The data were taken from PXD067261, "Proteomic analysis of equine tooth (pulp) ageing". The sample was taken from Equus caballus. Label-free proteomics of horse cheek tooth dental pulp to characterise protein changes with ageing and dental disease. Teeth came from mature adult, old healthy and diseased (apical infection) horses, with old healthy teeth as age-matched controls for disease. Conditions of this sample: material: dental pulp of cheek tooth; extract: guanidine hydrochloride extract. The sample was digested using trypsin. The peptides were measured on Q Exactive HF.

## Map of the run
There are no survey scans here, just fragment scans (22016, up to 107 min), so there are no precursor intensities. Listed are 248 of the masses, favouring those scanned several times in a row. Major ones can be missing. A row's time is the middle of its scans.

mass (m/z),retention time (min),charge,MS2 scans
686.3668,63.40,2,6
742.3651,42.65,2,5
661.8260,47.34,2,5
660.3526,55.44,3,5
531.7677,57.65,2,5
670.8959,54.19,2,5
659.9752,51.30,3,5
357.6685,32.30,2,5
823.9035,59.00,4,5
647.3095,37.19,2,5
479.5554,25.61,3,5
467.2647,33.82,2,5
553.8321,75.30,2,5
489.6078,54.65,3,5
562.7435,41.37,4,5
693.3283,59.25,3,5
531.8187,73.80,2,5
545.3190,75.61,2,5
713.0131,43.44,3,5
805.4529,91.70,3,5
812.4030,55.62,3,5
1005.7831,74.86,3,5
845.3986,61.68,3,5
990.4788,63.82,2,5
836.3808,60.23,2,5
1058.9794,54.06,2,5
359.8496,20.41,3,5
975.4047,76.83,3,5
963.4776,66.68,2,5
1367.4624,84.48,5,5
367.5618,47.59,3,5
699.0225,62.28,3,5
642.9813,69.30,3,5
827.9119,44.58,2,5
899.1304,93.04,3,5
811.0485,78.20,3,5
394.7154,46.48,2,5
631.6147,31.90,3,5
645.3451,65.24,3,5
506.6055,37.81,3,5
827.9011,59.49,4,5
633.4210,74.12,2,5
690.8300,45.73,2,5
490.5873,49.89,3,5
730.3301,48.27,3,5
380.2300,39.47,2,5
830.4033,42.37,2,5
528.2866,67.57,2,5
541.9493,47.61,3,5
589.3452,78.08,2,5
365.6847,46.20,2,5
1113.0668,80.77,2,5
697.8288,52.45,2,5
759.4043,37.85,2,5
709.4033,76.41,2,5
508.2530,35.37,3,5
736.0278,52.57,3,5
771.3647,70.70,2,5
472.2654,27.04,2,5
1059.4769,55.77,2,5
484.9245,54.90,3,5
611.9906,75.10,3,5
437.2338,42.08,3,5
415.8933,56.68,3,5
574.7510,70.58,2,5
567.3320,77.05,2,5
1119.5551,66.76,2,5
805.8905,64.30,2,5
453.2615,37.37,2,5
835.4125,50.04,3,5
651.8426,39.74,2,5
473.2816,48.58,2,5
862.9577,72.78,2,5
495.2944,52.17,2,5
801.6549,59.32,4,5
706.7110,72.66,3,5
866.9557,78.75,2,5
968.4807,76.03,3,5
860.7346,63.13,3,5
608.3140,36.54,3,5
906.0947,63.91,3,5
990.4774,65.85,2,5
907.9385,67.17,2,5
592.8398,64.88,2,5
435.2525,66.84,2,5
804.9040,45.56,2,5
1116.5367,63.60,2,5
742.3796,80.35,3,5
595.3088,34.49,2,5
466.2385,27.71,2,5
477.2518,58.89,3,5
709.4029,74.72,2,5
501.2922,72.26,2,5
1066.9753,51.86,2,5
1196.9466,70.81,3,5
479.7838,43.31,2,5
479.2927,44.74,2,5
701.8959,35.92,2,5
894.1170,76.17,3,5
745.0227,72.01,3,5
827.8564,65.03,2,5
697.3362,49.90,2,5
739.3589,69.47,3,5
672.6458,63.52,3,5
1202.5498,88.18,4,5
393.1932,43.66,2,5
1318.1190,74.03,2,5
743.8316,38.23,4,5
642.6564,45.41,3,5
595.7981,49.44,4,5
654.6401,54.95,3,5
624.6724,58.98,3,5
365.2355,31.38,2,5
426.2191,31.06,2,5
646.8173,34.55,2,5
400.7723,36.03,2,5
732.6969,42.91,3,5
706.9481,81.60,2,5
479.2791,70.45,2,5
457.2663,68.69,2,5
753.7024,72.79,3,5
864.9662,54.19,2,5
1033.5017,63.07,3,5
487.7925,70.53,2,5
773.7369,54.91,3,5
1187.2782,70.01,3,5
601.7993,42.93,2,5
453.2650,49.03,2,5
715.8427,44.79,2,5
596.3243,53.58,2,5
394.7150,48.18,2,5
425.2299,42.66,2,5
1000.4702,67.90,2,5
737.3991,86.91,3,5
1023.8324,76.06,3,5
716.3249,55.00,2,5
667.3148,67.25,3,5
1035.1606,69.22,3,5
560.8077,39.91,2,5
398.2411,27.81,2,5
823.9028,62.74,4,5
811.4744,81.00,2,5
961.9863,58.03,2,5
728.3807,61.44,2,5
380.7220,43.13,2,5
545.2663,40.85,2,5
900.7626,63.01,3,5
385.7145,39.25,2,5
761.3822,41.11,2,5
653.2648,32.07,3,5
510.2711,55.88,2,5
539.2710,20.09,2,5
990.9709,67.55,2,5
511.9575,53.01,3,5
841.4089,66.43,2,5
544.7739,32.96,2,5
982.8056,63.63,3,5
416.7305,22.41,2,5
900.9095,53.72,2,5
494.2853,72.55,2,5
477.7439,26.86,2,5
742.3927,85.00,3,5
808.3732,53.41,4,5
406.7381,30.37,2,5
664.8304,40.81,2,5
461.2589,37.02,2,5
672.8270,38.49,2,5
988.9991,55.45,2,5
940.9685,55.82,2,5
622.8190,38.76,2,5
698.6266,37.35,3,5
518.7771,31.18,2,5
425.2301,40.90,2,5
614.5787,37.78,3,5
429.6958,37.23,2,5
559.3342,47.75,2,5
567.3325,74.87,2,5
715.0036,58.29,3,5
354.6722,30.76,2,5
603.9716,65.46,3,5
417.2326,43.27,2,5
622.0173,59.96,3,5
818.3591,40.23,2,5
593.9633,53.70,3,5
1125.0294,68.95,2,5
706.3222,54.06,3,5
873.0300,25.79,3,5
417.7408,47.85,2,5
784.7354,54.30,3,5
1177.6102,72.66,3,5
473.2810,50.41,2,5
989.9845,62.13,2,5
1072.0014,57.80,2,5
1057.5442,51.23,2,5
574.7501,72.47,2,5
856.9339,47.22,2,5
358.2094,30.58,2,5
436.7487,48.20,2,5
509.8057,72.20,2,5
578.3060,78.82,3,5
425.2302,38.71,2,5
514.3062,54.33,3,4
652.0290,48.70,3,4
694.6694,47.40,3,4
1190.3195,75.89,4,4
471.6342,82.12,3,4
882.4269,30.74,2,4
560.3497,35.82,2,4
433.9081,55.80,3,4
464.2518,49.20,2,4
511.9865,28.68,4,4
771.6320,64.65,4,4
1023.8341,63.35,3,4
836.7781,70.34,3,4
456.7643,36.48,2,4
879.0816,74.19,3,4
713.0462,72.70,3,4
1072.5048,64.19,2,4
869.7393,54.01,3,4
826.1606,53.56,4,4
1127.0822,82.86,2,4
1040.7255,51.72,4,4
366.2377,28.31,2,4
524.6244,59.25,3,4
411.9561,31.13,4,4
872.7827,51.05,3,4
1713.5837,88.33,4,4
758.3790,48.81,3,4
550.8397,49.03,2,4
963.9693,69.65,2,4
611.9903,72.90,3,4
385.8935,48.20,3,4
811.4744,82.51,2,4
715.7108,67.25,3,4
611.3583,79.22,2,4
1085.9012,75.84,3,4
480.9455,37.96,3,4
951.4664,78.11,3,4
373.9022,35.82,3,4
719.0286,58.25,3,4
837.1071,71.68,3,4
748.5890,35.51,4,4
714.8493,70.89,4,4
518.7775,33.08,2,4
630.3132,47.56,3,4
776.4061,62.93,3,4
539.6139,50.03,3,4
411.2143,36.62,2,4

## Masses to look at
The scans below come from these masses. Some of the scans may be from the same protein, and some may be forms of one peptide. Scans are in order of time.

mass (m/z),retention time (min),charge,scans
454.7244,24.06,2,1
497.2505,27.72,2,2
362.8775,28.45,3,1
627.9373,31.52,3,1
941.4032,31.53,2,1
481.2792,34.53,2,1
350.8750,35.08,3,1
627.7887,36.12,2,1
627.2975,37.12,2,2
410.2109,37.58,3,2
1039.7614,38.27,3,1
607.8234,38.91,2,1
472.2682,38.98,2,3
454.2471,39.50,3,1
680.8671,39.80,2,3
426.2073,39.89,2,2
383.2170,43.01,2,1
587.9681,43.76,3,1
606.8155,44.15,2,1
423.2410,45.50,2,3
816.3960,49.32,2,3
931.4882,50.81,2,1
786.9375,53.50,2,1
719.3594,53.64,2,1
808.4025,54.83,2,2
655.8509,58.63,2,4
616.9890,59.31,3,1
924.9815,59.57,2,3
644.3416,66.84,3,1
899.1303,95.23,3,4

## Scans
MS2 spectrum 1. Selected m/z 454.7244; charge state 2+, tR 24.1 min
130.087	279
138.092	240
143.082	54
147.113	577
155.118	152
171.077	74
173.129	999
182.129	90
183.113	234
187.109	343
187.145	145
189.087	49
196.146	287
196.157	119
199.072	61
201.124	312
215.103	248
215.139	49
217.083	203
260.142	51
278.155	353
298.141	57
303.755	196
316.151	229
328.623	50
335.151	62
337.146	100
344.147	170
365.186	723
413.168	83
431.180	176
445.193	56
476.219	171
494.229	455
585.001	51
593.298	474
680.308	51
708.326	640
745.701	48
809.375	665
Call: VTDVESMK, probability 0.99
Source protein: Phospholipase B-like (PLBD1, A0A9L0S1D6)
Explained peaks: 147.11 is y1 | 278.16 is y2 | 365.19 is y3 | 494.23 is y4 | 593.30 is y5 | 708.33 is y6 | 809.38 is y7 | 201.12 is b2 | 316.15 is b3 | 130.09 is y1-NH3 | 260.14 is y2-H2O | 476.22 is y4-H2O | 183.11 is b2-H2O | 298.14 is b3-H2O | 173.13 is a2 | 187.11 is int DV-CO | 189.09 is int TD-CO | 199.07 is int TD-H2O | 215.10 is int DV | 217.08 is int TD | 344.15 is int DVE | 431.18 is int DVES | 445.19 is int TDVE

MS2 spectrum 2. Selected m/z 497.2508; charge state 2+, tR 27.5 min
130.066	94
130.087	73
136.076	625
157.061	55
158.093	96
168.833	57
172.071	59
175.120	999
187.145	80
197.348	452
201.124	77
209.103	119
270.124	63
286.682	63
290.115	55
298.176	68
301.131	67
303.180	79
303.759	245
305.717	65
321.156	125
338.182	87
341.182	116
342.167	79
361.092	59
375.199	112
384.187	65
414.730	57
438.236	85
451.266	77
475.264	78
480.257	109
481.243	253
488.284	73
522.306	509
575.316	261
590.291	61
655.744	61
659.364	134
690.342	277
Call: GNYHAIYR, probability 0.99
Source protein: Protein S100-A8 (A0A9L0R7M6)
Explained peaks: 175.12 is y1 | 338.18 is y2 | 451.27 is y3 | 522.31 is y4 | 659.36 is y5 | 172.07 is b2 | 158.09 is y1-NH3 | 321.16 is y2-NH3 | 209.10 is int HA | 301.13 is int YH | 136.08 is imm Y

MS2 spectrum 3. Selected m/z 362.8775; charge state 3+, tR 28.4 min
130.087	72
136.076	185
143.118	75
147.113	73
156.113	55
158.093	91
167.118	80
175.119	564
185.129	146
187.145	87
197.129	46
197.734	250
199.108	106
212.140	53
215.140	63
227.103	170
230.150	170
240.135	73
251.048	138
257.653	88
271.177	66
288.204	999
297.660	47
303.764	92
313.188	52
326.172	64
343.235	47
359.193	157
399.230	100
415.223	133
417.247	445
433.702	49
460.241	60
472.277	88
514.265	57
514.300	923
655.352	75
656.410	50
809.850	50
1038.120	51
Call: TKELTPELR, probability 0.99
Source protein: Lipocalin 2 (LCN2, A0A9L0SLH9)
Explained peaks: 175.12 is y1 | 288.20 is y2 | 417.25 is y3 | 514.30 is y4 | 257.65 is y4++ | 230.15 is b2 | 359.19 is b3 | 472.28 is b4 | 158.09 is y1-NH3 | 271.18 is y2-NH3 | 212.14 is b2-H2O | 187.15 is int LT-CO | 197.13 is int LT-H2O | 199.11 is int TP | 215.14 is int LT | 227.10 is int PE

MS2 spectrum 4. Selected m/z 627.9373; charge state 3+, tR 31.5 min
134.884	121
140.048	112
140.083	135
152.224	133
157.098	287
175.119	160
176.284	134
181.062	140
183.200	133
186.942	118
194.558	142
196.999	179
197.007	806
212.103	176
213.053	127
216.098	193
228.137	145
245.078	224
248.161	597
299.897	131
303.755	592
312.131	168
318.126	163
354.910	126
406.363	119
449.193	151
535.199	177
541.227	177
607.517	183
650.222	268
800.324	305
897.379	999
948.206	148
Call: EDLNSQNPSPGGC[Carbamidomethyl]YDTK, probability 0.90
Source protein: Phospholipase B-like (PLBD1, A0A9L0S1D6)
Explained peaks: 248.16 is y2 | 800.32 is y7 | 897.38 is y8 | 449.19 is y8++ | 245.08 is b2 | 212.10 is int PGG | 535.20 is int PGGC[Carbamidomethyl]Y | 650.22 is int PGGC[Carbamidomethyl]YD

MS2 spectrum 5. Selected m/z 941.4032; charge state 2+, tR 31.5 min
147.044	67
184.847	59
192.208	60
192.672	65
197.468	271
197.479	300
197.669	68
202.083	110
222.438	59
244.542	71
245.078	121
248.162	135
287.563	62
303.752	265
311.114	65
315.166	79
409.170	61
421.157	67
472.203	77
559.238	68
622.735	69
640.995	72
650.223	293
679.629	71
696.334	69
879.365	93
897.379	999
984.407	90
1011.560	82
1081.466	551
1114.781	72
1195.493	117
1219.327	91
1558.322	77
The same neutral mass as scan 4, at another charge and at about the same time. Shared peaks include scan 4's b2, y2 and y8.
Call: EDLNSQNPSPGGC[Carbamidomethyl]YDTK, probability 0.99
Source protein: Phospholipase B-like (PLBD1, A0A9L0S1D6)
Explained peaks: 248.16 is y2 | 897.38 is y8 | 984.41 is y9 | 1081.47 is y10 | 1195.49 is y11 | 245.08 is b2 | 472.20 is b4 | 559.24 is b5 | 879.37 is y8-H2O | 202.08 is int NS | 315.17 is int LNS | 650.22 is int PGGC[Carbamidomethyl]YD

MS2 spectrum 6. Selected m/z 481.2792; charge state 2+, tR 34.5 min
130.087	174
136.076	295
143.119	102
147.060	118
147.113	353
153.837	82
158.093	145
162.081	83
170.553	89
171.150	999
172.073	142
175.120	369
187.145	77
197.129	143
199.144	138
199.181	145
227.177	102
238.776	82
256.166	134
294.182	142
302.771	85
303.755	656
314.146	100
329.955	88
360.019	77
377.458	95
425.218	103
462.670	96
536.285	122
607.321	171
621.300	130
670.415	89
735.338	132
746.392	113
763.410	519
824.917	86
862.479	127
Call: VVGVAGNAFK, probability 0.99
Source protein: Lipocalin 2 (LCN2, A0A9L0SLH9)
Explained peaks: 147.11 is y1 | 294.18 is y2 | 536.29 is y5 | 607.32 is y6 | 763.41 is y8 | 862.48 is y9 | 199.14 is b2 | 256.17 is b3 | 130.09 is y1-NH3 | 746.39 is y8-NH3 | 171.15 is a2 | 172.07 is int GN | 314.15 is int AGNA

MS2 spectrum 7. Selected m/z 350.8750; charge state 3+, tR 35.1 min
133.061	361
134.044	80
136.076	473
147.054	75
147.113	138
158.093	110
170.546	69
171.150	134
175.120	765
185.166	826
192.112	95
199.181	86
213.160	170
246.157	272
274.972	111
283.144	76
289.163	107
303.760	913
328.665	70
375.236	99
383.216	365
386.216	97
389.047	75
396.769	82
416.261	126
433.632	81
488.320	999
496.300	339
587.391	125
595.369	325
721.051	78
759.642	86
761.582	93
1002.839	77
Call: DQLVVLHAR, probability 0.99
Source protein: Myosin IG (MYO1G, F7AMC4)
Explained peaks: 175.12 is y1 | 246.16 is y2 | 383.22 is y3 | 192.11 is y3++ | 496.30 is y4 | 595.37 is y5 | 158.09 is y1-NH3

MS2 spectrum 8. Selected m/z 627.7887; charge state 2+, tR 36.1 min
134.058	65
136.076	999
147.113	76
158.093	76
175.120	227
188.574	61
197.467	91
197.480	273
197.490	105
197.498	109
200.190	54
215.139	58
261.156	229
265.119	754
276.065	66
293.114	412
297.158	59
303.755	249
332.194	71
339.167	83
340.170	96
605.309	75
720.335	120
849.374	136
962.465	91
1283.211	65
Call: YEIEN[Deamidated]C[Carbamidomethyl]LANK, probability 0.99
Source protein: Alpha-2-macroglobulin (A2M, F6RI47)
Explained peaks: 147.11 is y1 | 261.16 is y2 | 332.19 is y3 | 605.31 is y5 | 720.34 is y6 | 849.37 is y7 | 962.47 is y8 | 293.11 is b2 | 265.12 is a2 | 276.07 is int N[Deamidated]C[Carbamidomethyl] | 136.08 is imm Y

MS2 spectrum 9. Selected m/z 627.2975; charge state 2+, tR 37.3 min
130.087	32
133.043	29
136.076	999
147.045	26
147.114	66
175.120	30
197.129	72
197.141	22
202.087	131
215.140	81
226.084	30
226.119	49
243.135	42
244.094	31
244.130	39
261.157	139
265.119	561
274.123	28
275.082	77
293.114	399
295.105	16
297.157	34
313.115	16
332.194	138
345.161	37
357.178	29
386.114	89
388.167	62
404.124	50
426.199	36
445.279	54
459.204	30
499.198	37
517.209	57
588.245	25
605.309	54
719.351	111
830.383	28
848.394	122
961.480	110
Against scan 8, this peptide measures about 0.98 Da lighter. The peaks in common include that scan's b2, y1, y2, y3 and y5. Moved by the same mass: scan 8's y6 to 719.35, y7 to 848.39, y8 to 961.48.
Call: YEIENC[Carbamidomethyl]LANK, probability 0.99
Source protein: Alpha-2-macroglobulin (A2M, F6RI47)
Explained peaks: 147.11 is y1 | 261.16 is y2 | 332.19 is y3 | 445.28 is y4 | 605.31 is y5 | 719.35 is y6 | 848.39 is y7 | 961.48 is y8 | 293.11 is b2 | 130.09 is y1-NH3 | 244.13 is y2-NH3 | 830.38 is y7-H2O | 265.12 is a2 | 215.14 is int EI-CO | 226.08 is int EN-H2O | 243.14 is int EI | 244.09 is int EN | 274.12 is int C[Carbamidomethyl]L | 275.08 is int NC[Carbamidomethyl] | 345.16 is int C[Carbamidomethyl]LA | 357.18 is int IEN | 386.11 is int ENC[Carbamidomethyl]-H2O | 388.17 is int NC[Carbamidomethyl]L | 404.12 is int ENC[Carbamidomethyl] | 459.20 is int NC[Carbamidomethyl]LA | 517.21 is int IENC[Carbamidomethyl] | 133.04 is imm C(cam) | 136.08 is imm Y

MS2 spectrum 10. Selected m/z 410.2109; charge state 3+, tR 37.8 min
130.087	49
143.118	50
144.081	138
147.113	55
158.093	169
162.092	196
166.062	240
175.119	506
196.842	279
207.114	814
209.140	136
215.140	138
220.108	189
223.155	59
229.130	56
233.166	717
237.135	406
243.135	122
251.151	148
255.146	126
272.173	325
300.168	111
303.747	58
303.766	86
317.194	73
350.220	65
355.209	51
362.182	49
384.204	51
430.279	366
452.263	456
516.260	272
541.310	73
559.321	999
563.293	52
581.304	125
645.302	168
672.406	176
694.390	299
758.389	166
Call: SFVHLEPM[Oxidation]PR, probability 0.99
Source protein: Alpha-2-macroglobulin (A2M, F6RI47)
Explained peaks: 175.12 is y1 | 272.17 is y2 | 516.26 is y4 | 645.30 is y5 | 758.39 is y6 | 158.09 is y1-NH3 | 255.15 is y2-NH3 | 355.21 is y3-CH4SO | 452.26 is y4-CH4SO | 581.30 is y5-CH4SO | 694.39 is y6-CH4SO | 207.11 is a2 | 350.22 is int VHL | 384.20 is int FVH

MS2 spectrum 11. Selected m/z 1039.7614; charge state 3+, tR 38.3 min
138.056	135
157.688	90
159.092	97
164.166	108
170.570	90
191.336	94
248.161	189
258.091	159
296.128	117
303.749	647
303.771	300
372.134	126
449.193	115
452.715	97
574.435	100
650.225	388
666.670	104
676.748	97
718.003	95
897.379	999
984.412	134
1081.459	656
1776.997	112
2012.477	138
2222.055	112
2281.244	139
Call: GDPC[Carbamidomethyl]NTIC[Carbamidomethyl]C[Carbamidomethyl]REDLNSQNPSPGGC[Carbamidomethyl]YDTK picked at isotope +2, probability 0.30; or GDPC[Carbamidomethyl]NTIC[Carbamidomethyl]C[Carbamidomethyl]REDLN[Deamidated]SQNPSPGGC[Carbamidomethyl]YDTK picked at isotope +1, probability 0.10; or GDPC[Carbamidomethyl]N[Deamidated]TIC[Carbamidomethyl]C[Carbamidomethyl]REDLNSQNPSPGGC[Carbamidomethyl]YDTK picked at isotope +1, probability 0.10; or GDPC[Carbamidomethyl]NTIC[Carbamidomethyl]C[Carbamidomethyl]REDLNSQN[Deamidated]PSPGGC[Carbamidomethyl]YDTK picked at isotope +1, probability 0.05
Source protein: Phospholipase B-like (PLBD1, A0A9L0S1D6), if the peptide is right
Explained peaks (first sequence): 248.16 is y2 | 897.38 is y8 | 449.19 is y8++ | 984.41 is y9 | 1081.46 is y10 | 372.13 is int PC[Carbamidomethyl]N | 650.23 is int PGGC[Carbamidomethyl]YD

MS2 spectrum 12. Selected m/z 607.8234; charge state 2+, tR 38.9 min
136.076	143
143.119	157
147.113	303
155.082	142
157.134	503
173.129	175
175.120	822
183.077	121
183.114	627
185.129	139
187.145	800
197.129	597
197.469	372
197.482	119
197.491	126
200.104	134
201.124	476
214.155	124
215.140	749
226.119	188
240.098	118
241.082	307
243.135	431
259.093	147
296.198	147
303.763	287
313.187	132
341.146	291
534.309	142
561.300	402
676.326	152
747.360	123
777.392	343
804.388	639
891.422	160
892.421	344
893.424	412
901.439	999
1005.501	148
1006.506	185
Call: VTLPGADVSAER, probability 0.99
Source protein: Ig-like domain-containing protein (LOC100066419, A0A3Q2GYS7)
Explained peaks: 175.12 is y1 | 561.30 is y5 | 676.33 is y6 | 747.36 is y7 | 804.39 is y8 | 901.44 is y9 | 201.12 is b2 | 183.11 is b2-H2O | 296.20 is b3-H2O | 173.13 is a2 | 226.12 is int PGA | 341.15 is int PGAD

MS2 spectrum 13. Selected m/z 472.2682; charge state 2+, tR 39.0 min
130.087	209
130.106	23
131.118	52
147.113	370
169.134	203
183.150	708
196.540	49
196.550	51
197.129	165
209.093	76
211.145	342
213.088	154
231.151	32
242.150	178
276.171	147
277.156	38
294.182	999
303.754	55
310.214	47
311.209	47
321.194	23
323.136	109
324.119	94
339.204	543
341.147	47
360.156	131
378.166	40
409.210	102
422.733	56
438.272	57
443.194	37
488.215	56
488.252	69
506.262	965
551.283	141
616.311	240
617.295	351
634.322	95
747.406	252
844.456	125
Call: VPLQPDFK, probability 0.99
Source protein: Lipocalin 2 (LCN2, A0A9L0SLH9)
Explained peaks: 147.11 is y1 | 294.18 is y2 | 409.21 is y3 | 506.26 is y4 | 634.32 is y5 | 747.41 is y6 | 844.46 is y7 | 422.73 is y7++ | 197.13 is b2 | 310.21 is b3 | 438.27 is b4 | 130.09 is y1-NH3 | 276.17 is y2-H2O | 277.16 is y2-NH3 | 488.25 is y4-H2O | 616.31 is y5-H2O | 617.30 is y5-NH3 | 169.13 is a2 | 183.15 is int PL-CO | 211.15 is int PL | 213.09 is int PD | 242.15 is int LQ | 339.20 is int PLQ | 341.15 is int QPD | 360.16 is int PDF | 488.22 is int QPDF | 551.28 is int PLQPD

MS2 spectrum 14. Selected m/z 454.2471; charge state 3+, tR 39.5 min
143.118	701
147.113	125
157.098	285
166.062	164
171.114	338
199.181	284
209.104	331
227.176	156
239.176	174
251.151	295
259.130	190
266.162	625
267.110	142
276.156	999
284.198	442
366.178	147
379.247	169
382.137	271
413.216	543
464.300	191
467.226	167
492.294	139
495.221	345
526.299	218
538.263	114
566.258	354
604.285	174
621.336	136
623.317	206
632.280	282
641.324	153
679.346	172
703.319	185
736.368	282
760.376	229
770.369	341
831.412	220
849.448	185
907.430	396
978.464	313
Call: VGLLAHEDIHKE, probability 0.99
Source protein: Protein S100-A8 (A0A9L0R7M6)
Explained peaks: 276.16 is y2 | 413.22 is y3 | 526.30 is y4 | 641.32 is y5 | 770.37 is y6 | 907.43 is y7 | 978.46 is y8 | 157.10 is b2 | 259.13 is y2-NH3 | 623.32 is y5-H2O | 284.20 is int GLL | 366.18 is int DIH | 379.25 is int IHK | 382.14 is int HED | 495.22 is int HEDI

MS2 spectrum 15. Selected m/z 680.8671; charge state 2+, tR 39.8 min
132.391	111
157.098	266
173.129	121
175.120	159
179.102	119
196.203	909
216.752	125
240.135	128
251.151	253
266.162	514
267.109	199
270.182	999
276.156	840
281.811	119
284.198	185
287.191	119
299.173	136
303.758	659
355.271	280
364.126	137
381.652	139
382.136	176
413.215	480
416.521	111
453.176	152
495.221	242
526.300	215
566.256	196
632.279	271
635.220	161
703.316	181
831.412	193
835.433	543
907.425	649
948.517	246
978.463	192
The same neutral mass as scan 14, in a different charge state and at about the same time. The peaks in common include scan 14's b2, y2, y3, y4, y7 and y8.
Call: VGLLAHEDIHKE, probability 0.99
Source protein: Protein S100-A8 (A0A9L0R7M6)
Explained peaks: 276.16 is y2 | 413.22 is y3 | 526.30 is y4 | 907.43 is y7 | 978.46 is y8 | 157.10 is b2 | 270.18 is b3 | 835.43 is b8 | 948.52 is b9 | 251.15 is int IH | 266.16 is int HK | 267.11 is int HE | 284.20 is int GLL | 364.13 is int HED-H2O | 382.14 is int HED | 453.18 is int AHED | 495.22 is int HEDI

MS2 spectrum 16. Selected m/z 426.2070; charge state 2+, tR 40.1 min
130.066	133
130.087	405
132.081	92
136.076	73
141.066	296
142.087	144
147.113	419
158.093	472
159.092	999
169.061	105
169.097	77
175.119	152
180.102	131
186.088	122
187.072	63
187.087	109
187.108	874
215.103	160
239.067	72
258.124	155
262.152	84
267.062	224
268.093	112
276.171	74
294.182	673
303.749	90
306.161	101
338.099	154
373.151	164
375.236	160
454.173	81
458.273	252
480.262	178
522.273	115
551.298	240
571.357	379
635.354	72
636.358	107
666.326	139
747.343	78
Call: NADAWFK, probability 0.99
Source protein: Protein S100-A8 (A0A9L0R7M6)
Explained peaks: 147.11 is y1 | 294.18 is y2 | 480.26 is y3 | 551.30 is y4 | 666.33 is y5 | 186.09 is b2 | 130.09 is y1-NH3 | 276.17 is y2-H2O | 169.06 is b2-NH3 | 158.09 is a2 | 187.07 is int AD | 258.12 is int AW | 373.15 is int DAW | 159.09 is imm W

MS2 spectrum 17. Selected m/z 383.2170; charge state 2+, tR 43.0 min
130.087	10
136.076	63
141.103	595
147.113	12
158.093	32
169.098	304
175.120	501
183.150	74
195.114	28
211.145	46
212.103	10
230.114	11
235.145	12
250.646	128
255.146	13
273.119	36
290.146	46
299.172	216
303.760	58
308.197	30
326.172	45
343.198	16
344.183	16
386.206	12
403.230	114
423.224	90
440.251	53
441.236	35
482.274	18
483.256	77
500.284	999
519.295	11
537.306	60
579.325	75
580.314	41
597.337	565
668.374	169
Call: PAPPLDR, probability 0.99
Source protein: Lipocalin 2 (LCN2, A0A9L0SLH9)
Explained peaks: 175.12 is y1 | 290.15 is y2 | 403.23 is y3 | 500.28 is y4 | 250.65 is y4++ | 597.34 is y5 | 299.17 is y5++ | 668.37 is y6 | 169.10 is b2 | 158.09 is y1-NH3 | 273.12 is y2-NH3 | 386.21 is y3-NH3 | 482.27 is y4-H2O | 483.26 is y4-NH3 | 579.33 is y5-H2O | 580.31 is y5-NH3 | 141.10 is a2 | 183.15 is int PL-CO | 195.11 is int PP | 211.15 is int PL | 308.20 is int PPL | 326.17 is int PLD | 423.22 is int PPLD

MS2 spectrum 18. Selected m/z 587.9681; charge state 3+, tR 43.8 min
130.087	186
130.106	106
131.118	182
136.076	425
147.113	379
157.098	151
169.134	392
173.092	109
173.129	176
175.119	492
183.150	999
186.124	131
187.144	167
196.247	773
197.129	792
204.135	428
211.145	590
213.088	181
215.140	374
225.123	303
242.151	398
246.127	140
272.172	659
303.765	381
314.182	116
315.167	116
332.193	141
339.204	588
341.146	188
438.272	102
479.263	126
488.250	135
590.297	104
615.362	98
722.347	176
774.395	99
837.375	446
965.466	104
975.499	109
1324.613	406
Against scan 13, this peptide measures about 818.36 Da heavier. The peaks in common include that scan's b2, b4 and y1. Shifted by that mass: scan 13's y4 to 1324.61 (y11 here).
Call: VPLQPDFKDDQFQGK, probability 0.99
Source protein: Lipocalin 2 (LCN2, A0A9L0SLH9)
Explained peaks: 147.11 is y1 | 204.14 is y2 | 332.19 is y3 | 479.26 is y4 | 722.35 is y6 | 837.38 is y7 | 965.47 is y8 | 1324.61 is y11 | 197.13 is b2 | 438.27 is b4 | 130.09 is y1-NH3 | 186.12 is y2-H2O | 314.18 is y3-H2O | 315.17 is y3-NH3 | 590.30 is y5-NH3 | 169.13 is a2 | 339.20 is int PLQ | 341.15 is int QPD | 488.25 is int PDFK

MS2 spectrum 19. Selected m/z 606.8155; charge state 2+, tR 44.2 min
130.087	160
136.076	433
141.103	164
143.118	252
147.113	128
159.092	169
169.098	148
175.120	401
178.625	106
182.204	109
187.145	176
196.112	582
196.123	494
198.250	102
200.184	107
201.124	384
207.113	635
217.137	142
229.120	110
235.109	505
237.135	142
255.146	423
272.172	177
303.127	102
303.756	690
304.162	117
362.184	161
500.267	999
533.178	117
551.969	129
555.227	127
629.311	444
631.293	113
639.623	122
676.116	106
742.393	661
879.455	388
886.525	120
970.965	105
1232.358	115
Against scan 10, this peptide measures about 15.99 Da lighter. Shared peaks include that scan's y1 and y2. Shifted by that mass: that scan's y4 to 500.27, y5 to 629.31, y6 to 742.39.
Call: SFVHLEPMPR, probability 0.99
Source protein: Alpha-2-macroglobulin (A2M, F6RI47)
Explained peaks: 175.12 is y1 | 272.17 is y2 | 500.27 is y4 | 629.31 is y5 | 742.39 is y6 | 879.46 is y7 | 235.11 is b2 | 255.15 is y2-NH3 | 207.11 is a2 | 237.14 is int VH

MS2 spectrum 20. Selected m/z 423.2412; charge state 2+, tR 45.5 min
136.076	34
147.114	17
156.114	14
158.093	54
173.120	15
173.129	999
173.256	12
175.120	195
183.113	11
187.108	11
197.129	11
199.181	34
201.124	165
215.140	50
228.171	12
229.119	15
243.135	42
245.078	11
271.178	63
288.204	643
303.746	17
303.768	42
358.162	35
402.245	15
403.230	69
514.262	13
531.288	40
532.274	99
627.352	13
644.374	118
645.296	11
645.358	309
Call: SIIEDLR, probability 0.80; or SLLEDLR, probability 0.10; or SLLEDIR, probability 0.10
Explained peaks (first sequence): 175.12 is y1 | 288.20 is y2 | 403.23 is y3 | 532.27 is y4 | 645.36 is y5 | 201.12 is b2 | 158.09 is y1-NH3 | 271.18 is y2-NH3 | 514.26 is y4-H2O | 627.35 is y5-H2O | 183.11 is b2-H2O | 173.13 is a2 | 215.14 is int IE-CO | 229.12 is int DL | 243.14 is int IE | 245.08 is int ED | 358.16 is int IED

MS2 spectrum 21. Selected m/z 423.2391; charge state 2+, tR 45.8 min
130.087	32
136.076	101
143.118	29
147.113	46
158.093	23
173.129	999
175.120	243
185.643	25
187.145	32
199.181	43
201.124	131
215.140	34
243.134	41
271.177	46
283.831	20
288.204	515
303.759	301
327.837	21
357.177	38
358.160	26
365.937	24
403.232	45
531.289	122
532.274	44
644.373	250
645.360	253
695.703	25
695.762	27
Call: SIIEDLR, probability 0.70; or SLLEDLR, probability 0.10; or SLLEDIR, probability 0.10
Explained peaks (first sequence): 175.12 is y1 | 288.20 is y2 | 403.23 is y3 | 532.27 is y4 | 645.36 is y5 | 201.12 is b2 | 158.09 is y1-NH3 | 271.18 is y2-NH3 | 173.13 is a2 | 215.14 is int IE-CO | 243.13 is int IE | 358.16 is int IED

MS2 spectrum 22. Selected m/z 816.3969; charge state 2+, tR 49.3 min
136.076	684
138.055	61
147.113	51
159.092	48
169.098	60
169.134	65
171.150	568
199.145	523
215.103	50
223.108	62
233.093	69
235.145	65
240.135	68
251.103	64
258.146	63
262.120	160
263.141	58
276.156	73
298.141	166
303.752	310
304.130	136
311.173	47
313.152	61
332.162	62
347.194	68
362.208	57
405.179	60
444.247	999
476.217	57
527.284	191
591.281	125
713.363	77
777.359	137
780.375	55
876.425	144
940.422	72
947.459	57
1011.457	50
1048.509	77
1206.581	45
Call: VVYSATAYWM[Oxidation]PAEK, probability 0.98
Source protein: Phospholipase B-like (PLBD1, A0A9L0S1D6)
Explained peaks: 147.11 is y1 | 276.16 is y2 | 347.19 is y3 | 444.25 is y4 | 591.28 is y5 | 777.36 is y6 | 940.42 is y7 | 1011.46 is y8 | 199.15 is b2 | 362.21 is b3 | 258.15 is y2-H2O | 527.28 is y5-CH4SO | 713.36 is y6-CH4SO | 876.43 is y7-CH4SO | 947.46 is y8-CH4SO | 1048.51 is y9-CH4SO | 1206.58 is y11-CH4SO | 171.15 is a2 | 169.10 is int PA | 223.11 is int YS-CO | 233.09 is int YS-H2O | 235.15 is int VY-CO | 251.10 is int YS | 263.14 is int VY | 298.14 is int PAE | 136.08 is imm Y | 159.09 is imm W

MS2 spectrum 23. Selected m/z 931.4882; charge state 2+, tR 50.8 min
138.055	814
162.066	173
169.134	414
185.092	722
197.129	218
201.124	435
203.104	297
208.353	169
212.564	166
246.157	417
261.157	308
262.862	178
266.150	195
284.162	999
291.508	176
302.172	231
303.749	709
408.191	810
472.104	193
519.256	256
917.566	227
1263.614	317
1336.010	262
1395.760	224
Call: TTVTPVSQDDALLLM[Oxidation]NK, probability 0.90
Source protein: Vanin 2 (VNN1, A0A5F5Q314)
Explained peaks: 261.16 is y2 | 408.19 is y3 | 203.10 is b2 | 302.17 is b3 | 1395.76 is y13-CH4SO | 185.09 is b2-H2O | 284.16 is b3-H2O | 169.13 is int PV-CO | 197.13 is int PV | 201.12 is int TV

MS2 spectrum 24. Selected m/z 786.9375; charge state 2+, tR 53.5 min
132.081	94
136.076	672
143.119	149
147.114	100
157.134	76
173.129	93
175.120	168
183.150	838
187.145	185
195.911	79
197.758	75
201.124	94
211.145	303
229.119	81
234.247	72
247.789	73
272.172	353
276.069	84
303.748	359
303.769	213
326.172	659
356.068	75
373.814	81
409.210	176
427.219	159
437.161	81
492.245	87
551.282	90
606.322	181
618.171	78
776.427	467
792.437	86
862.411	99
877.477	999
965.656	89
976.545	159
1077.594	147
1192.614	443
Call: AVPLDTVTGLSVTSGR, probability 0.90
Source protein: Myosin IG (MYO1G, F7AMC4)
Explained peaks: 175.12 is y1 | 606.32 is y6 | 776.43 is y8 | 877.48 is y9 | 976.55 is y10 | 1077.59 is y11 | 1192.61 is y12 | 143.12 is a2 | 326.17 is int PLD | 427.22 is int PLDT

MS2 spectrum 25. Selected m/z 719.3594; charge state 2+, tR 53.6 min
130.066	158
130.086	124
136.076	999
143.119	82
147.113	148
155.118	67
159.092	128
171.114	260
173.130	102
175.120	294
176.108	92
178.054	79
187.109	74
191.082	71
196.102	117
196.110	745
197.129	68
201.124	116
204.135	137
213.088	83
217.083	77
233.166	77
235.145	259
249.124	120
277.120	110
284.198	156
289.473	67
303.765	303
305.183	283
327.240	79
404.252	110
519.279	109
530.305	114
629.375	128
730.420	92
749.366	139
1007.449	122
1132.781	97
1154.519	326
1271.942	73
Call: LGIFEETEDVTGK, probability 0.99
Source protein: a variant or close relative of Calcium-transporting ATPase (ATP2A2, Q257U4)
Explained peaks: 147.11 is y1 | 204.14 is y2 | 305.18 is y3 | 404.25 is y4 | 519.28 is y5 | 749.37 is y7 | 1007.45 is y9 | 1154.52 is y10 | 171.11 is b2 | 284.20 is b3 | 130.09 is y1-NH3 | 187.11 is y2-NH3 | 143.12 is a2

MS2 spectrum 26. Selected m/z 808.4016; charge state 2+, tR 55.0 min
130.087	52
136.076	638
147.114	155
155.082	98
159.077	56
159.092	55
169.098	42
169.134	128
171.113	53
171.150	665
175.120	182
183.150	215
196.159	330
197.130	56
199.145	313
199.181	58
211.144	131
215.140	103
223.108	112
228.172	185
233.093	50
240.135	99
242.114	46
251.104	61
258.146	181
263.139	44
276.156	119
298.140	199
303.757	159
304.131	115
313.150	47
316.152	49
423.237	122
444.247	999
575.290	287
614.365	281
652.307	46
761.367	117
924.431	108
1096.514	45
Relative to scan 22, the neutral mass is about 15.99 Da lighter. Shared peaks include scan 22's b2, y1, y2 and y4. Moved by the same mass: that scan's y5 to 575.29, y6 to 761.37, y7 to 924.43.
Call: VVYSATAYWMPAEK, probability 0.99
Source protein: Phospholipase B-like (PLBD1, A0A9L0S1D6)
Explained peaks: 147.11 is y1 | 276.16 is y2 | 444.25 is y4 | 575.29 is y5 | 761.37 is y6 | 924.43 is y7 | 1096.51 is y9 | 199.15 is b2 | 130.09 is y1-NH3 | 258.15 is y2-H2O | 171.15 is a2 | 159.08 is int SA | 169.10 is int PA | 223.11 is int YS-CO | 233.09 is int YS-H2O | 251.10 is int YS | 263.14 is int VY | 298.14 is int PAE | 136.08 is imm Y | 159.09 is imm W

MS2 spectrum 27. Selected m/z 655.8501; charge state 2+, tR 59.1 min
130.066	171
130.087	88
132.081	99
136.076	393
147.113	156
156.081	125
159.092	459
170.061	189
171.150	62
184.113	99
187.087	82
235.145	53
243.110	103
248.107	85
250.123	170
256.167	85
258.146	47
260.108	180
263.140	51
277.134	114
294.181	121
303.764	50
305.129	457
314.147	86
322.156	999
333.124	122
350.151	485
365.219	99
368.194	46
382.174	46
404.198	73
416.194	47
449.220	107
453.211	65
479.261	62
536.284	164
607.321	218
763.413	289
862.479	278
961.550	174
Relative to scan 6, the neutral mass is about 349.14 Da heavier. Shared peaks include scan 6's y1, y2, y5, y6, y8 and y9.
Call: WYVVGVAGNAFK, probability 0.99
Source protein: Lipocalin 2 (LCN2, A0A9L0SLH9)
Explained peaks: 147.11 is y1 | 294.18 is y2 | 365.22 is y3 | 479.26 is y4 | 536.28 is y5 | 607.32 is y6 | 763.41 is y8 | 862.48 is y9 | 961.55 is y10 | 350.15 is b2 | 449.22 is b3 | 130.09 is y1-NH3 | 322.16 is a2 | 235.15 is int YV-CO | 243.11 is int AGN | 256.17 is int VVG | 263.14 is int YV | 314.15 is int AGNA | 136.08 is imm Y | 159.09 is imm W

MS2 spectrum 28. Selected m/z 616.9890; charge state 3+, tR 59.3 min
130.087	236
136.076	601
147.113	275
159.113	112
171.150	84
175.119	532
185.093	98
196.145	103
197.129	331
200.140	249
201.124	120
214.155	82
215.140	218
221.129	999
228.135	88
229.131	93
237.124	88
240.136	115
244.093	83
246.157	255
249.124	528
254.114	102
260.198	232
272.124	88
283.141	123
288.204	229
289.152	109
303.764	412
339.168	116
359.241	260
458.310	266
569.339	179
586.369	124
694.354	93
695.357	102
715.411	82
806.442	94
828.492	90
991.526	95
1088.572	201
Call: TFIPSSQPGQFNLGDIK, probability 0.90
Source protein: Lipocalin 2 (LCN2, A0A9L0SLH9)
Explained peaks: 147.11 is y1 | 260.20 is y2 | 806.44 is y7 | 991.53 is y9 | 1088.57 is y10 | 249.12 is b2 | 130.09 is y1-NH3 | 221.13 is a2 | 254.11 is int PSS-H2O | 272.12 is int PSS | 283.14 is int QPG

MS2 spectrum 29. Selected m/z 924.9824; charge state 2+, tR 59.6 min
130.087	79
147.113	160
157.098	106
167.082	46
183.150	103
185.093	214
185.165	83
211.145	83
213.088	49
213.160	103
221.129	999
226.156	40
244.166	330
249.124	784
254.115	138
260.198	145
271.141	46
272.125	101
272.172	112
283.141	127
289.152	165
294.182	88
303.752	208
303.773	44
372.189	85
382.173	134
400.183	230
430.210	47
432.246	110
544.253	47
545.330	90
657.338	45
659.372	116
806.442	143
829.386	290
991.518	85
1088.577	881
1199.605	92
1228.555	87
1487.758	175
Same neutral mass as scan 28, at another charge and at about the same time. Recurring here: scan 28's b2, y1, y2, y7, y9 and y10.
Call: TFIPSSQPGQFNLGDIK, probability 0.99
Source protein: Lipocalin 2 (LCN2, A0A9L0SLH9)
Explained peaks: 147.11 is y1 | 260.20 is y2 | 432.25 is y4 | 545.33 is y5 | 659.37 is y6 | 806.44 is y7 | 991.52 is y9 | 1088.58 is y10 | 1487.76 is y14 | 249.12 is b2 | 130.09 is y1-NH3 | 1199.61 is y11-NH3 | 221.13 is a2 | 157.10 is int PS-CO | 167.08 is int PS-H2O | 183.15 is int IP-CO | 185.09 is int PS | 211.15 is int IP | 254.12 is int PSS-H2O | 272.13 is int PSS | 283.14 is int QPG | 400.18 is int PSSQ | 430.21 is int PGQF | 544.25 is int PGQFN | 657.34 is int PGQFNL

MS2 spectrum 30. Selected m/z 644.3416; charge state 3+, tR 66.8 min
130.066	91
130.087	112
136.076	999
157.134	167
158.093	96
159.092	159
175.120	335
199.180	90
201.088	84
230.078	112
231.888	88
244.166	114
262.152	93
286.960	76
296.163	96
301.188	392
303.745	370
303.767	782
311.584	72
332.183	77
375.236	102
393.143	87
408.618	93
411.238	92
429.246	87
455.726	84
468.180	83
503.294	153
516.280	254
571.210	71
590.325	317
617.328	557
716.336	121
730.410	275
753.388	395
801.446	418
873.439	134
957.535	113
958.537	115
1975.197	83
Call: GTPPTFSWVGVALTSQGPK picked at isotope +1, probability 0.90
Source protein: Ig-like domain-containing protein (LOC100066419, A0A3Q2GYS7)
Explained peaks: 244.17 is y2 | 301.19 is y3 | 429.25 is y4 | 516.28 is y5 | 617.33 is y6 | 730.41 is y7 | 801.45 is y8 | 957.54 is y10 | 130.09 is y1-NH3 | 411.24 is y4-H2O | 296.16 is int TPP | 716.34 is int PPTFSW | 159.09 is imm W | 958.54 is y10 isotope

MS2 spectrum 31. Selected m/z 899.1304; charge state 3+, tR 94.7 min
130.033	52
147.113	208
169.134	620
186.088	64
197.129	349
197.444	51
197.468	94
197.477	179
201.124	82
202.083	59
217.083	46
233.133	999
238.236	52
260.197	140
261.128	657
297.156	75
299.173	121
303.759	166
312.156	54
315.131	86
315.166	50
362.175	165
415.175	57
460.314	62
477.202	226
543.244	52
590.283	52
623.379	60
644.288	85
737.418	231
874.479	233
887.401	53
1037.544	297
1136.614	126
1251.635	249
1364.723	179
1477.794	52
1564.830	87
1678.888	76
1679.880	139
Call: M[Oxidation]LTDLENAINSLIDVYHNYSLLK, probability 0.99
Source protein: Protein S100-A8 (A0A9L0R7M6)
Explained peaks: 147.11 is y1 | 260.20 is y2 | 460.31 is y4 | 623.38 is y5 | 737.42 is y6 | 874.48 is y7 | 1037.54 is y8 | 1136.61 is y9 | 1251.64 is y10 | 1364.72 is y11 | 1564.83 is y13 | 1678.89 is y14 | 261.13 is b2 | 362.18 is b3 | 477.20 is b4 | 590.28 is b5 | 197.13 is b2-CH4SO | 233.13 is a2 | 186.09 is int NA | 201.12 is int SL | 202.08 is int NS | 217.08 is int TD | 297.16 is int INS-H2O | 299.17 is int NAI | 315.13 is int ENA | 315.17 is int INS | 415.18 is int YHN | 1679.88 is y14 isotope

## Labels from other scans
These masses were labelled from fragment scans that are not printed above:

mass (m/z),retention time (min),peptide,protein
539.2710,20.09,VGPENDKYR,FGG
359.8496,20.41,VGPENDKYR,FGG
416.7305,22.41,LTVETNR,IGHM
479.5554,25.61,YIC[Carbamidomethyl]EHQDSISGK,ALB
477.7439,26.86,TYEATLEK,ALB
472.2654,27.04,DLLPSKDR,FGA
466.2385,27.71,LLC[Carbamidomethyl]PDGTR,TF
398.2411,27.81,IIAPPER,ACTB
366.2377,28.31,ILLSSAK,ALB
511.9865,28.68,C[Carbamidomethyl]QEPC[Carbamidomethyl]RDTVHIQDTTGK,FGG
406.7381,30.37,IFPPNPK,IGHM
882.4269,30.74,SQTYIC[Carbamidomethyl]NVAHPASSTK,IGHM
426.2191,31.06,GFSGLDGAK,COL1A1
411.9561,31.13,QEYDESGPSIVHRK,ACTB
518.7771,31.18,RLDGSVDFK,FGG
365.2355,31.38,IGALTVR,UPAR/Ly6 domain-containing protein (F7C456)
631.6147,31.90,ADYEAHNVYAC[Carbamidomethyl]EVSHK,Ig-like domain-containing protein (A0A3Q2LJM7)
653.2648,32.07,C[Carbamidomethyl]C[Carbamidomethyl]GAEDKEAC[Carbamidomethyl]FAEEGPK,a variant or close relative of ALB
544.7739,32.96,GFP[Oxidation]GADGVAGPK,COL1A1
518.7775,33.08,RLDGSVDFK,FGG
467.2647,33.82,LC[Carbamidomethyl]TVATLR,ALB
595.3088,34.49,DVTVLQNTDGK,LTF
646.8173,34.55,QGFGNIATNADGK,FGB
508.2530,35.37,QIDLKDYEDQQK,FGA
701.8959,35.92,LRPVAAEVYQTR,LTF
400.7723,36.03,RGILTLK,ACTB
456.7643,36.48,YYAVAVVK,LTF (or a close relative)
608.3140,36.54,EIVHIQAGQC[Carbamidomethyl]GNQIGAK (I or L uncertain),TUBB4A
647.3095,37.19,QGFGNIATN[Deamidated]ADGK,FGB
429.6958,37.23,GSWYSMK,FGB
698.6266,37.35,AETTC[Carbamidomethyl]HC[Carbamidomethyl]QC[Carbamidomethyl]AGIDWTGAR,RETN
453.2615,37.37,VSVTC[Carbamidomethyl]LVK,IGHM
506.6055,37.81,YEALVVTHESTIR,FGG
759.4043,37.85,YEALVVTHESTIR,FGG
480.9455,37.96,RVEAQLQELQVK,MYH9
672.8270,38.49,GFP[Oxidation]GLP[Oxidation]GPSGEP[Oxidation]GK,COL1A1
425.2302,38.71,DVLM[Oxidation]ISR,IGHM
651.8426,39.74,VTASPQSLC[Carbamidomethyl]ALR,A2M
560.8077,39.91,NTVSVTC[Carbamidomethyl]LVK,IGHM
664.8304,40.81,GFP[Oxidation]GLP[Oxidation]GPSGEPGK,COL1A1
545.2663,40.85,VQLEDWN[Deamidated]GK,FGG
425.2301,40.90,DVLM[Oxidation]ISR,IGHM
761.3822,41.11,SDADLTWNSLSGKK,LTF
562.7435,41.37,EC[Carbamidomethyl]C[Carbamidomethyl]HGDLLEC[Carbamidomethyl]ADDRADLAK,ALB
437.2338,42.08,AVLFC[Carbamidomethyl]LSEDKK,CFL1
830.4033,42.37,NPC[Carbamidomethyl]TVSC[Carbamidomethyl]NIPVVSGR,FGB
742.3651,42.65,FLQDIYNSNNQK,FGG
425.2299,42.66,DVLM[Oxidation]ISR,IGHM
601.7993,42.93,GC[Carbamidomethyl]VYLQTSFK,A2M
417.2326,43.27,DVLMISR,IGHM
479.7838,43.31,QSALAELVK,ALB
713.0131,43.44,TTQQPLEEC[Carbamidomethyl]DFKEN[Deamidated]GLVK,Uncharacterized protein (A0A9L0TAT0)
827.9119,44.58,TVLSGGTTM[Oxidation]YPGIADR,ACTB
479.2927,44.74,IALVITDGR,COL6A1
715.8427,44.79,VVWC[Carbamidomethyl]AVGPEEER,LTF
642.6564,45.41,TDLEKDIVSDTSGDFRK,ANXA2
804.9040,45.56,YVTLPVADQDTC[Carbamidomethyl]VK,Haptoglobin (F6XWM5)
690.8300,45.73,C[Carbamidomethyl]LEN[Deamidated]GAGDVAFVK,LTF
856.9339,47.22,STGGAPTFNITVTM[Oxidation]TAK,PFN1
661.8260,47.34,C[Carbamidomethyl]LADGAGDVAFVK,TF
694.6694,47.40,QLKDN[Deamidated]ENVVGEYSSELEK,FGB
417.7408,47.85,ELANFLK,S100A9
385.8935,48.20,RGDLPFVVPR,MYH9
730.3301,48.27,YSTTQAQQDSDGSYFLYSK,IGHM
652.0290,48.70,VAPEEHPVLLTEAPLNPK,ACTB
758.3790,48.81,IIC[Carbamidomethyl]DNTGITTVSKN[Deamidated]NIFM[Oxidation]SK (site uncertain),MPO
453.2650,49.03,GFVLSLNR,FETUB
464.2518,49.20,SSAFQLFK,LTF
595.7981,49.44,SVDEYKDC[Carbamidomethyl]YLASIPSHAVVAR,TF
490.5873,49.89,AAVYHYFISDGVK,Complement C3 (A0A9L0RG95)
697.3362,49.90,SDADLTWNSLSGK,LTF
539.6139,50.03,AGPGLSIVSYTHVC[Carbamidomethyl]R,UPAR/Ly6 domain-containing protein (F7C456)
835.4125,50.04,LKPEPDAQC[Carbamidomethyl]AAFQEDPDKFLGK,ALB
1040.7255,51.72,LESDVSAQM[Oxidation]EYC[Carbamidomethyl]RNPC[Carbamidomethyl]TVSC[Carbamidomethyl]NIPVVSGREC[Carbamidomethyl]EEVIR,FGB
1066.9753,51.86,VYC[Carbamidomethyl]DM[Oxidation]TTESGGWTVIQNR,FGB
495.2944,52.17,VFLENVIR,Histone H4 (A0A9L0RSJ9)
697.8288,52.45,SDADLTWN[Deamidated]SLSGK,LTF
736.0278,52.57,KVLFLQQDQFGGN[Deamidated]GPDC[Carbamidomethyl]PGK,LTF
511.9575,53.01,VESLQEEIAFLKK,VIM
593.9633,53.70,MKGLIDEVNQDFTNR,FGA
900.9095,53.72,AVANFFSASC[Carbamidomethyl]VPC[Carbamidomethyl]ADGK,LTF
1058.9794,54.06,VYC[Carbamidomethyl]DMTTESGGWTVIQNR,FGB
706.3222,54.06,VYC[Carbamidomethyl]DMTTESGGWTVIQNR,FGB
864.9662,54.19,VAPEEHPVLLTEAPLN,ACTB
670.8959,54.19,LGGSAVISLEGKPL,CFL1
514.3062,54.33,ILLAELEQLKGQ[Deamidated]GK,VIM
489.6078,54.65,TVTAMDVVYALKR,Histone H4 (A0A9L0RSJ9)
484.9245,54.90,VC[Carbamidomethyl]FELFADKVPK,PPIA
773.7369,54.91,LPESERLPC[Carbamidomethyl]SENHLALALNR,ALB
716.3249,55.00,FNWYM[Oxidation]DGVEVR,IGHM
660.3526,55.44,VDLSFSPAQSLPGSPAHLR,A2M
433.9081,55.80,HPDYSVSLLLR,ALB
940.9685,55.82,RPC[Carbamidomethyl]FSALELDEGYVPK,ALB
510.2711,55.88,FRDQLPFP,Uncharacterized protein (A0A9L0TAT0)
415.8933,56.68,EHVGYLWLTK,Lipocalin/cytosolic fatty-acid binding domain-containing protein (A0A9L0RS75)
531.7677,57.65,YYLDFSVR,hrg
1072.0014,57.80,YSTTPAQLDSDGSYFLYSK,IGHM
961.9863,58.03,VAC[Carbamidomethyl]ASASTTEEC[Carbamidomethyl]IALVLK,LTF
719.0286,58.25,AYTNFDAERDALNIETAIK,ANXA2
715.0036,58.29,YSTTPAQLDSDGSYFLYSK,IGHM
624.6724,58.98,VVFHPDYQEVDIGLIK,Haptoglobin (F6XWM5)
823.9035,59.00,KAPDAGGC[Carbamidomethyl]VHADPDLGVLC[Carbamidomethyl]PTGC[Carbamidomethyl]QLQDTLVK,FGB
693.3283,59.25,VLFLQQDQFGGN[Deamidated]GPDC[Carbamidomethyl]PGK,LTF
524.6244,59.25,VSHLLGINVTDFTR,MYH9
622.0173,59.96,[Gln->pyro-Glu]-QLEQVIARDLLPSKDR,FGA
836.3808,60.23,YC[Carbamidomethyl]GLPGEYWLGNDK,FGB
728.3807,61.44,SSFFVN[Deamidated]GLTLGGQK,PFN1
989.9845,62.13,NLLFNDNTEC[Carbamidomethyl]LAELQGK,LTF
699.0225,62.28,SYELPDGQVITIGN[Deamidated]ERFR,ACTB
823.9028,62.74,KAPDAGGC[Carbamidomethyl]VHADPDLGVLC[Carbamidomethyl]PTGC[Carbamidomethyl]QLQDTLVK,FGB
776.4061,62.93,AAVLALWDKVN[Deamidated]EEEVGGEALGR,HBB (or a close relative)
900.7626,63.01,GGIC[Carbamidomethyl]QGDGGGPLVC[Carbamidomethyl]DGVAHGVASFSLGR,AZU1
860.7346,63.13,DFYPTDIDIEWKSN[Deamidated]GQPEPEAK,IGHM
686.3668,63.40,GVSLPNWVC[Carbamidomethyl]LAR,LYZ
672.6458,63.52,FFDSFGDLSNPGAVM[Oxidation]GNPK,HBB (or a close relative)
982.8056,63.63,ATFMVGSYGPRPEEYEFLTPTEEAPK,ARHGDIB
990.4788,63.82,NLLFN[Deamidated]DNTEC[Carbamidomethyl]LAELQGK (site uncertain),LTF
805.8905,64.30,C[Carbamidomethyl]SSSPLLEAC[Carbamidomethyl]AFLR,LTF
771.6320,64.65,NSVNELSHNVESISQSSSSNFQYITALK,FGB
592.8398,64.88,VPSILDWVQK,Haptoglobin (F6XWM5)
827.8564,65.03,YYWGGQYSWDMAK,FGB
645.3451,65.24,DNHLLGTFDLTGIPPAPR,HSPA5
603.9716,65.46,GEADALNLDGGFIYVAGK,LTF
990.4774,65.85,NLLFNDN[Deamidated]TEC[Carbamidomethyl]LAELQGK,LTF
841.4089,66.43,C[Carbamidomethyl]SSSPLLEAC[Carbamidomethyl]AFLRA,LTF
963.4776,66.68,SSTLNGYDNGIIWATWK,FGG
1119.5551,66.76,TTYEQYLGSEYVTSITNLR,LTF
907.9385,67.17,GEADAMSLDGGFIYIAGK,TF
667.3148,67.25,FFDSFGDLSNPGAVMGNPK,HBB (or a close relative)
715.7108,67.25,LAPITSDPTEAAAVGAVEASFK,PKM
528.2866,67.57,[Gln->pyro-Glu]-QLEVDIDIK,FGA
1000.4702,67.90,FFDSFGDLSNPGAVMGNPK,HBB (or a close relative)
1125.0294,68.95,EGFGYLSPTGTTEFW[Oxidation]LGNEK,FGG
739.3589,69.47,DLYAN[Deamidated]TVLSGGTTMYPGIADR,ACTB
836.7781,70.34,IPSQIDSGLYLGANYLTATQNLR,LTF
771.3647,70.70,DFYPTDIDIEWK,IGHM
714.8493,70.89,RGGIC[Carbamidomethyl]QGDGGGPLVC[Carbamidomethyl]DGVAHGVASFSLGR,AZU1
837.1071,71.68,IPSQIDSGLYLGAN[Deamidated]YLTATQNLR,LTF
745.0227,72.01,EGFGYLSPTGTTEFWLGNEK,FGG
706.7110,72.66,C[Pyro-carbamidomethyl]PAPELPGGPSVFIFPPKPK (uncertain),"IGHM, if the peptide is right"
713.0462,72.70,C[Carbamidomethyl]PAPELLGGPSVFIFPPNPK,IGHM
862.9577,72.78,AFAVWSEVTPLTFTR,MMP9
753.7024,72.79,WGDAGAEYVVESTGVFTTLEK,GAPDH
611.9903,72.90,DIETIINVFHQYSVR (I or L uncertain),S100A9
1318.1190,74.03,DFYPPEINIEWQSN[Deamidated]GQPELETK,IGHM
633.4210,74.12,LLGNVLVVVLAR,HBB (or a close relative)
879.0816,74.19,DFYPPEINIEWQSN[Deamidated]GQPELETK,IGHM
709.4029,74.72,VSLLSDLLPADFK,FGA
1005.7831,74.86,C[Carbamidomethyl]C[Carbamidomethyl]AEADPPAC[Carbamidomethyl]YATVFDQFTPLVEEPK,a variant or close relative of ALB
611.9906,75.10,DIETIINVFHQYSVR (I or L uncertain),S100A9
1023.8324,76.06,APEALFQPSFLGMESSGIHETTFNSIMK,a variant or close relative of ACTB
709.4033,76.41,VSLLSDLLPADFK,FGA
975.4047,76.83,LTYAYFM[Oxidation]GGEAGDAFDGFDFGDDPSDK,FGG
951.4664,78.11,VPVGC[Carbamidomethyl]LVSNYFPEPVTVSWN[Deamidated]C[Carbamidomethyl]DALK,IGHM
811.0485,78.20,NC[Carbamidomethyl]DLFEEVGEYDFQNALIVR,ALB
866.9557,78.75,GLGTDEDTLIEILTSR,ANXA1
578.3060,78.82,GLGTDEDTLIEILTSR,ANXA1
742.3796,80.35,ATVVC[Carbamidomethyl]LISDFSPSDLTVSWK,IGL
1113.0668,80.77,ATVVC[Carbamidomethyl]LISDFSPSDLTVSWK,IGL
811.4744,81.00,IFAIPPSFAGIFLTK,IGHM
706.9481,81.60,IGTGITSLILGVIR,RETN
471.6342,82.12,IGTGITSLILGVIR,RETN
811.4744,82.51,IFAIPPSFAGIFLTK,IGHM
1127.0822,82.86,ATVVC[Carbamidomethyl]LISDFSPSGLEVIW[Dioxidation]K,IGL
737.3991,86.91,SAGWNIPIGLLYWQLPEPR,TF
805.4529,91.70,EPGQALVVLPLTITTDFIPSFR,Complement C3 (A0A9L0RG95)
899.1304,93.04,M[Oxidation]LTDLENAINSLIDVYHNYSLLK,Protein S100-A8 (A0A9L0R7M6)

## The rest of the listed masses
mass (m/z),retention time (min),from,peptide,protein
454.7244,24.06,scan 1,VTDVESMK,PLBD1
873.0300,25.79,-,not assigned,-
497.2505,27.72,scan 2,GNYHAIYR,Protein S100-A8 (A0A9L0R7M6)
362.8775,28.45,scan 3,TKELTPELR,LCN2
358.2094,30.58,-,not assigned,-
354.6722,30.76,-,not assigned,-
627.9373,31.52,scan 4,EDLNSQNPSPGGC[Carbamidomethyl]YDTK,PLBD1
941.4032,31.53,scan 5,EDLNSQNPSPGGC[Carbamidomethyl]YDTK,PLBD1
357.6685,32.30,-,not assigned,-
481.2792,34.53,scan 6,VVGVAGNAFK,LCN2
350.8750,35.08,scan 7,DQLVVLHAR,MYO1G
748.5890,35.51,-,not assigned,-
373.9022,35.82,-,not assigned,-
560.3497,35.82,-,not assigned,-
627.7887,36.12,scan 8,YEIEN[Deamidated]C[Carbamidomethyl]LANK,A2M
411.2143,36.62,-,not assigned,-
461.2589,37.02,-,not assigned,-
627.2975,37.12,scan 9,YEIENC[Carbamidomethyl]LANK,A2M
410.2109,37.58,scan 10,SFVHLEPM[Oxidation]PR,A2M
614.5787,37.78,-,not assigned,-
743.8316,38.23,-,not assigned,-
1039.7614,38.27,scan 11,GDPC[Carbamidomethyl]NTIC[Carbamidomethyl]C[Carbamidomethyl]REDLNSQNPSPGGC[Carbamidomethyl]YDTK picked at isotope +2 (only a guess),"PLBD1, if the peptide is right"
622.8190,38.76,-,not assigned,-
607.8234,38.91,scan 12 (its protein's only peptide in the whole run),VTLPGADVSAER,Ig-like domain-containing protein (A0A3Q2GYS7) (rests on one peptide)
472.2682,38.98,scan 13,VPLQPDFK,LCN2
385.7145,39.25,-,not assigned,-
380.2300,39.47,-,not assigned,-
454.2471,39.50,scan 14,VGLLAHEDIHKE,Protein S100-A8 (A0A9L0R7M6)
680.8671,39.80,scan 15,VGLLAHEDIHKE,Protein S100-A8 (A0A9L0R7M6)
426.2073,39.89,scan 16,NADAWFK,Protein S100-A8 (A0A9L0R7M6)
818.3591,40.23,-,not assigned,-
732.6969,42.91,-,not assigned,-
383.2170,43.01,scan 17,PAPPLDR,LCN2
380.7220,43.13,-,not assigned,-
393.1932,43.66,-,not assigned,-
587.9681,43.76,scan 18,VPLQPDFKDDQFQGK,LCN2
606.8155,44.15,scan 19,SFVHLEPMPR,A2M
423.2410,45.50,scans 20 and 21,SIIEDLR (I or L uncertain),-
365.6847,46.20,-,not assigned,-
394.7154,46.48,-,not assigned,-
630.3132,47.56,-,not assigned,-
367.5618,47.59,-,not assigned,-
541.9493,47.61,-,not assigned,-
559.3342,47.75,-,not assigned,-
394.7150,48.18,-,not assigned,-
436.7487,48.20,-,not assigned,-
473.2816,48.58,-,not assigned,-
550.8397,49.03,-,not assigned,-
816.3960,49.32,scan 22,VVYSATAYWM[Oxidation]PAEK,PLBD1
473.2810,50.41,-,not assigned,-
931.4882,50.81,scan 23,TTVTPVSQDDALLLM[Oxidation]NK,VNN1
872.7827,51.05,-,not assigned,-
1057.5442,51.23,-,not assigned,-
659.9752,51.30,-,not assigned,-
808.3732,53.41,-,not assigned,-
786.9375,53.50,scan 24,AVPLDTVTGLSVTSGR,MYO1G
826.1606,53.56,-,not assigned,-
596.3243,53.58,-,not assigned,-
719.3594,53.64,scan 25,LGIFEETEDVTGK,a variant or close relative of ATP2A2
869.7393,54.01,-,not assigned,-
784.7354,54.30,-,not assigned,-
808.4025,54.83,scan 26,VVYSATAYWMPAEK,PLBD1
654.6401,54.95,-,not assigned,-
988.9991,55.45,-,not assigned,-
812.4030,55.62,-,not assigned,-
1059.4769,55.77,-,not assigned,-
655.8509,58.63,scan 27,WYVVGVAGNAFK,LCN2
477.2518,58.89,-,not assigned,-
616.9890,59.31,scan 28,TFIPSSQPGQFNLGDIK,LCN2
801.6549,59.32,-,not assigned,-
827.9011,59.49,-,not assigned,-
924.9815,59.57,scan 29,TFIPSSQPGQFNLGDIK,LCN2
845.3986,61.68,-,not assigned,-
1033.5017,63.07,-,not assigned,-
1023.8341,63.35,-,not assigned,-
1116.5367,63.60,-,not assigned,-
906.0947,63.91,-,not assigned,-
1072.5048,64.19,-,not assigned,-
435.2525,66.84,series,"probably a PEG-type polymer or detergent, in a series 44.026 Da apart in neutral mass",-
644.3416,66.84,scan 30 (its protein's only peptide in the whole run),GTPPTFSWVGVALTSQGPK picked at isotope +1,Ig-like domain-containing protein (A0A3Q2GYS7) (rests on one peptide)
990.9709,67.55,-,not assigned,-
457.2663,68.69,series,"probably a PEG-type polymer or detergent, in a series 44.026 Da apart in neutral mass",-
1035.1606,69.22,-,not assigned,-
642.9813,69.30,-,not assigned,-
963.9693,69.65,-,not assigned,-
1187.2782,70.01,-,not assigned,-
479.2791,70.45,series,"probably a PEG-type polymer or detergent, in a series 44.026 Da apart in neutral mass",-
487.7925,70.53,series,"probably a PEG-type polymer or detergent, in a series 44.026 Da apart in neutral mass",-
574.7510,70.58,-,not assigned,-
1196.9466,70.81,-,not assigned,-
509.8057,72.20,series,"probably a PEG-type polymer or detergent, in a series 44.026 Da apart in neutral mass",-
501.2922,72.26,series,"probably a PEG-type polymer or detergent, in a series 44.026 Da apart in neutral mass",-
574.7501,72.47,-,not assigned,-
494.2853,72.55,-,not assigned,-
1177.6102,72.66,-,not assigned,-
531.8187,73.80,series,"probably a PEG-type polymer or detergent, in a series 44.026 Da apart in neutral mass",-
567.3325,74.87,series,"probably a PEG-type polymer or detergent, in a series 44.026 Da apart in neutral mass",-
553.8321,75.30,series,"probably a PEG-type polymer or detergent, in a series 44.026 Da apart in neutral mass",-
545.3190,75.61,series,"probably a PEG-type polymer or detergent, in a series 44.026 Da apart in neutral mass",-
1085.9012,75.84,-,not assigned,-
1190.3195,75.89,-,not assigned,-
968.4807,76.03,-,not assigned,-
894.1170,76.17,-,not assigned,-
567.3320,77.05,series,"probably a PEG-type polymer or detergent, in a series 44.026 Da apart in neutral mass",-
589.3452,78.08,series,"probably a PEG-type polymer or detergent, in a series 44.026 Da apart in neutral mass",-
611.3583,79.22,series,"probably a PEG-type polymer or detergent, in a series 44.026 Da apart in neutral mass",-
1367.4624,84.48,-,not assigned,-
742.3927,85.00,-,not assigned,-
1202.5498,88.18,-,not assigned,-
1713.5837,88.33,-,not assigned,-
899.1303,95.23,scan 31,M[Oxidation]LTDLENAINSLIDVYHNYSLLK,Protein S100-A8 (A0A9L0R7M6)

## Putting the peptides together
- Scans 1, 4, 5, 22 and 26: 3 peptides of Phospholipase B-like (PLBD1, A0A9L0S1D6). These scans cover residues 40-53, 445-452 and 478-494 of its 557 residues. Scan 11 may belong here too.
- Scans 2, 14, 15, 16 and 31: 4 peptides of Protein S100-A8 (A0A9L0R7M6). These scans cover residues 143-173, 192-198 and 220-231 of its 231 residues.
- Scans 3, 6, 13, 17, 18, 27, 28 and 29: 7 peptides of Lipocalin 2 (LCN2, A0A9L0SLH9). These scans cover residues 137-170, 210-226 and 269-277 of its 307 residues.
- Scans 7 and 24: 2 peptides of Myosin IG (MYO1G, F7AMC4). These scans cover residues 959-983 of its 1067 residues.
- Scans 8, 9, 10 and 19: 2 peptides of Alpha-2-macroglobulin (A2M, F6RI47). These scans cover residues 457-466 and 558-567 of its 1476 residues.
- Scans 12 and 30: 2 peptides of Ig-like domain-containing protein (LOC100066419, A0A3Q2GYS7). These scans cover residues 190-208 and 232-243 of its 590 residues.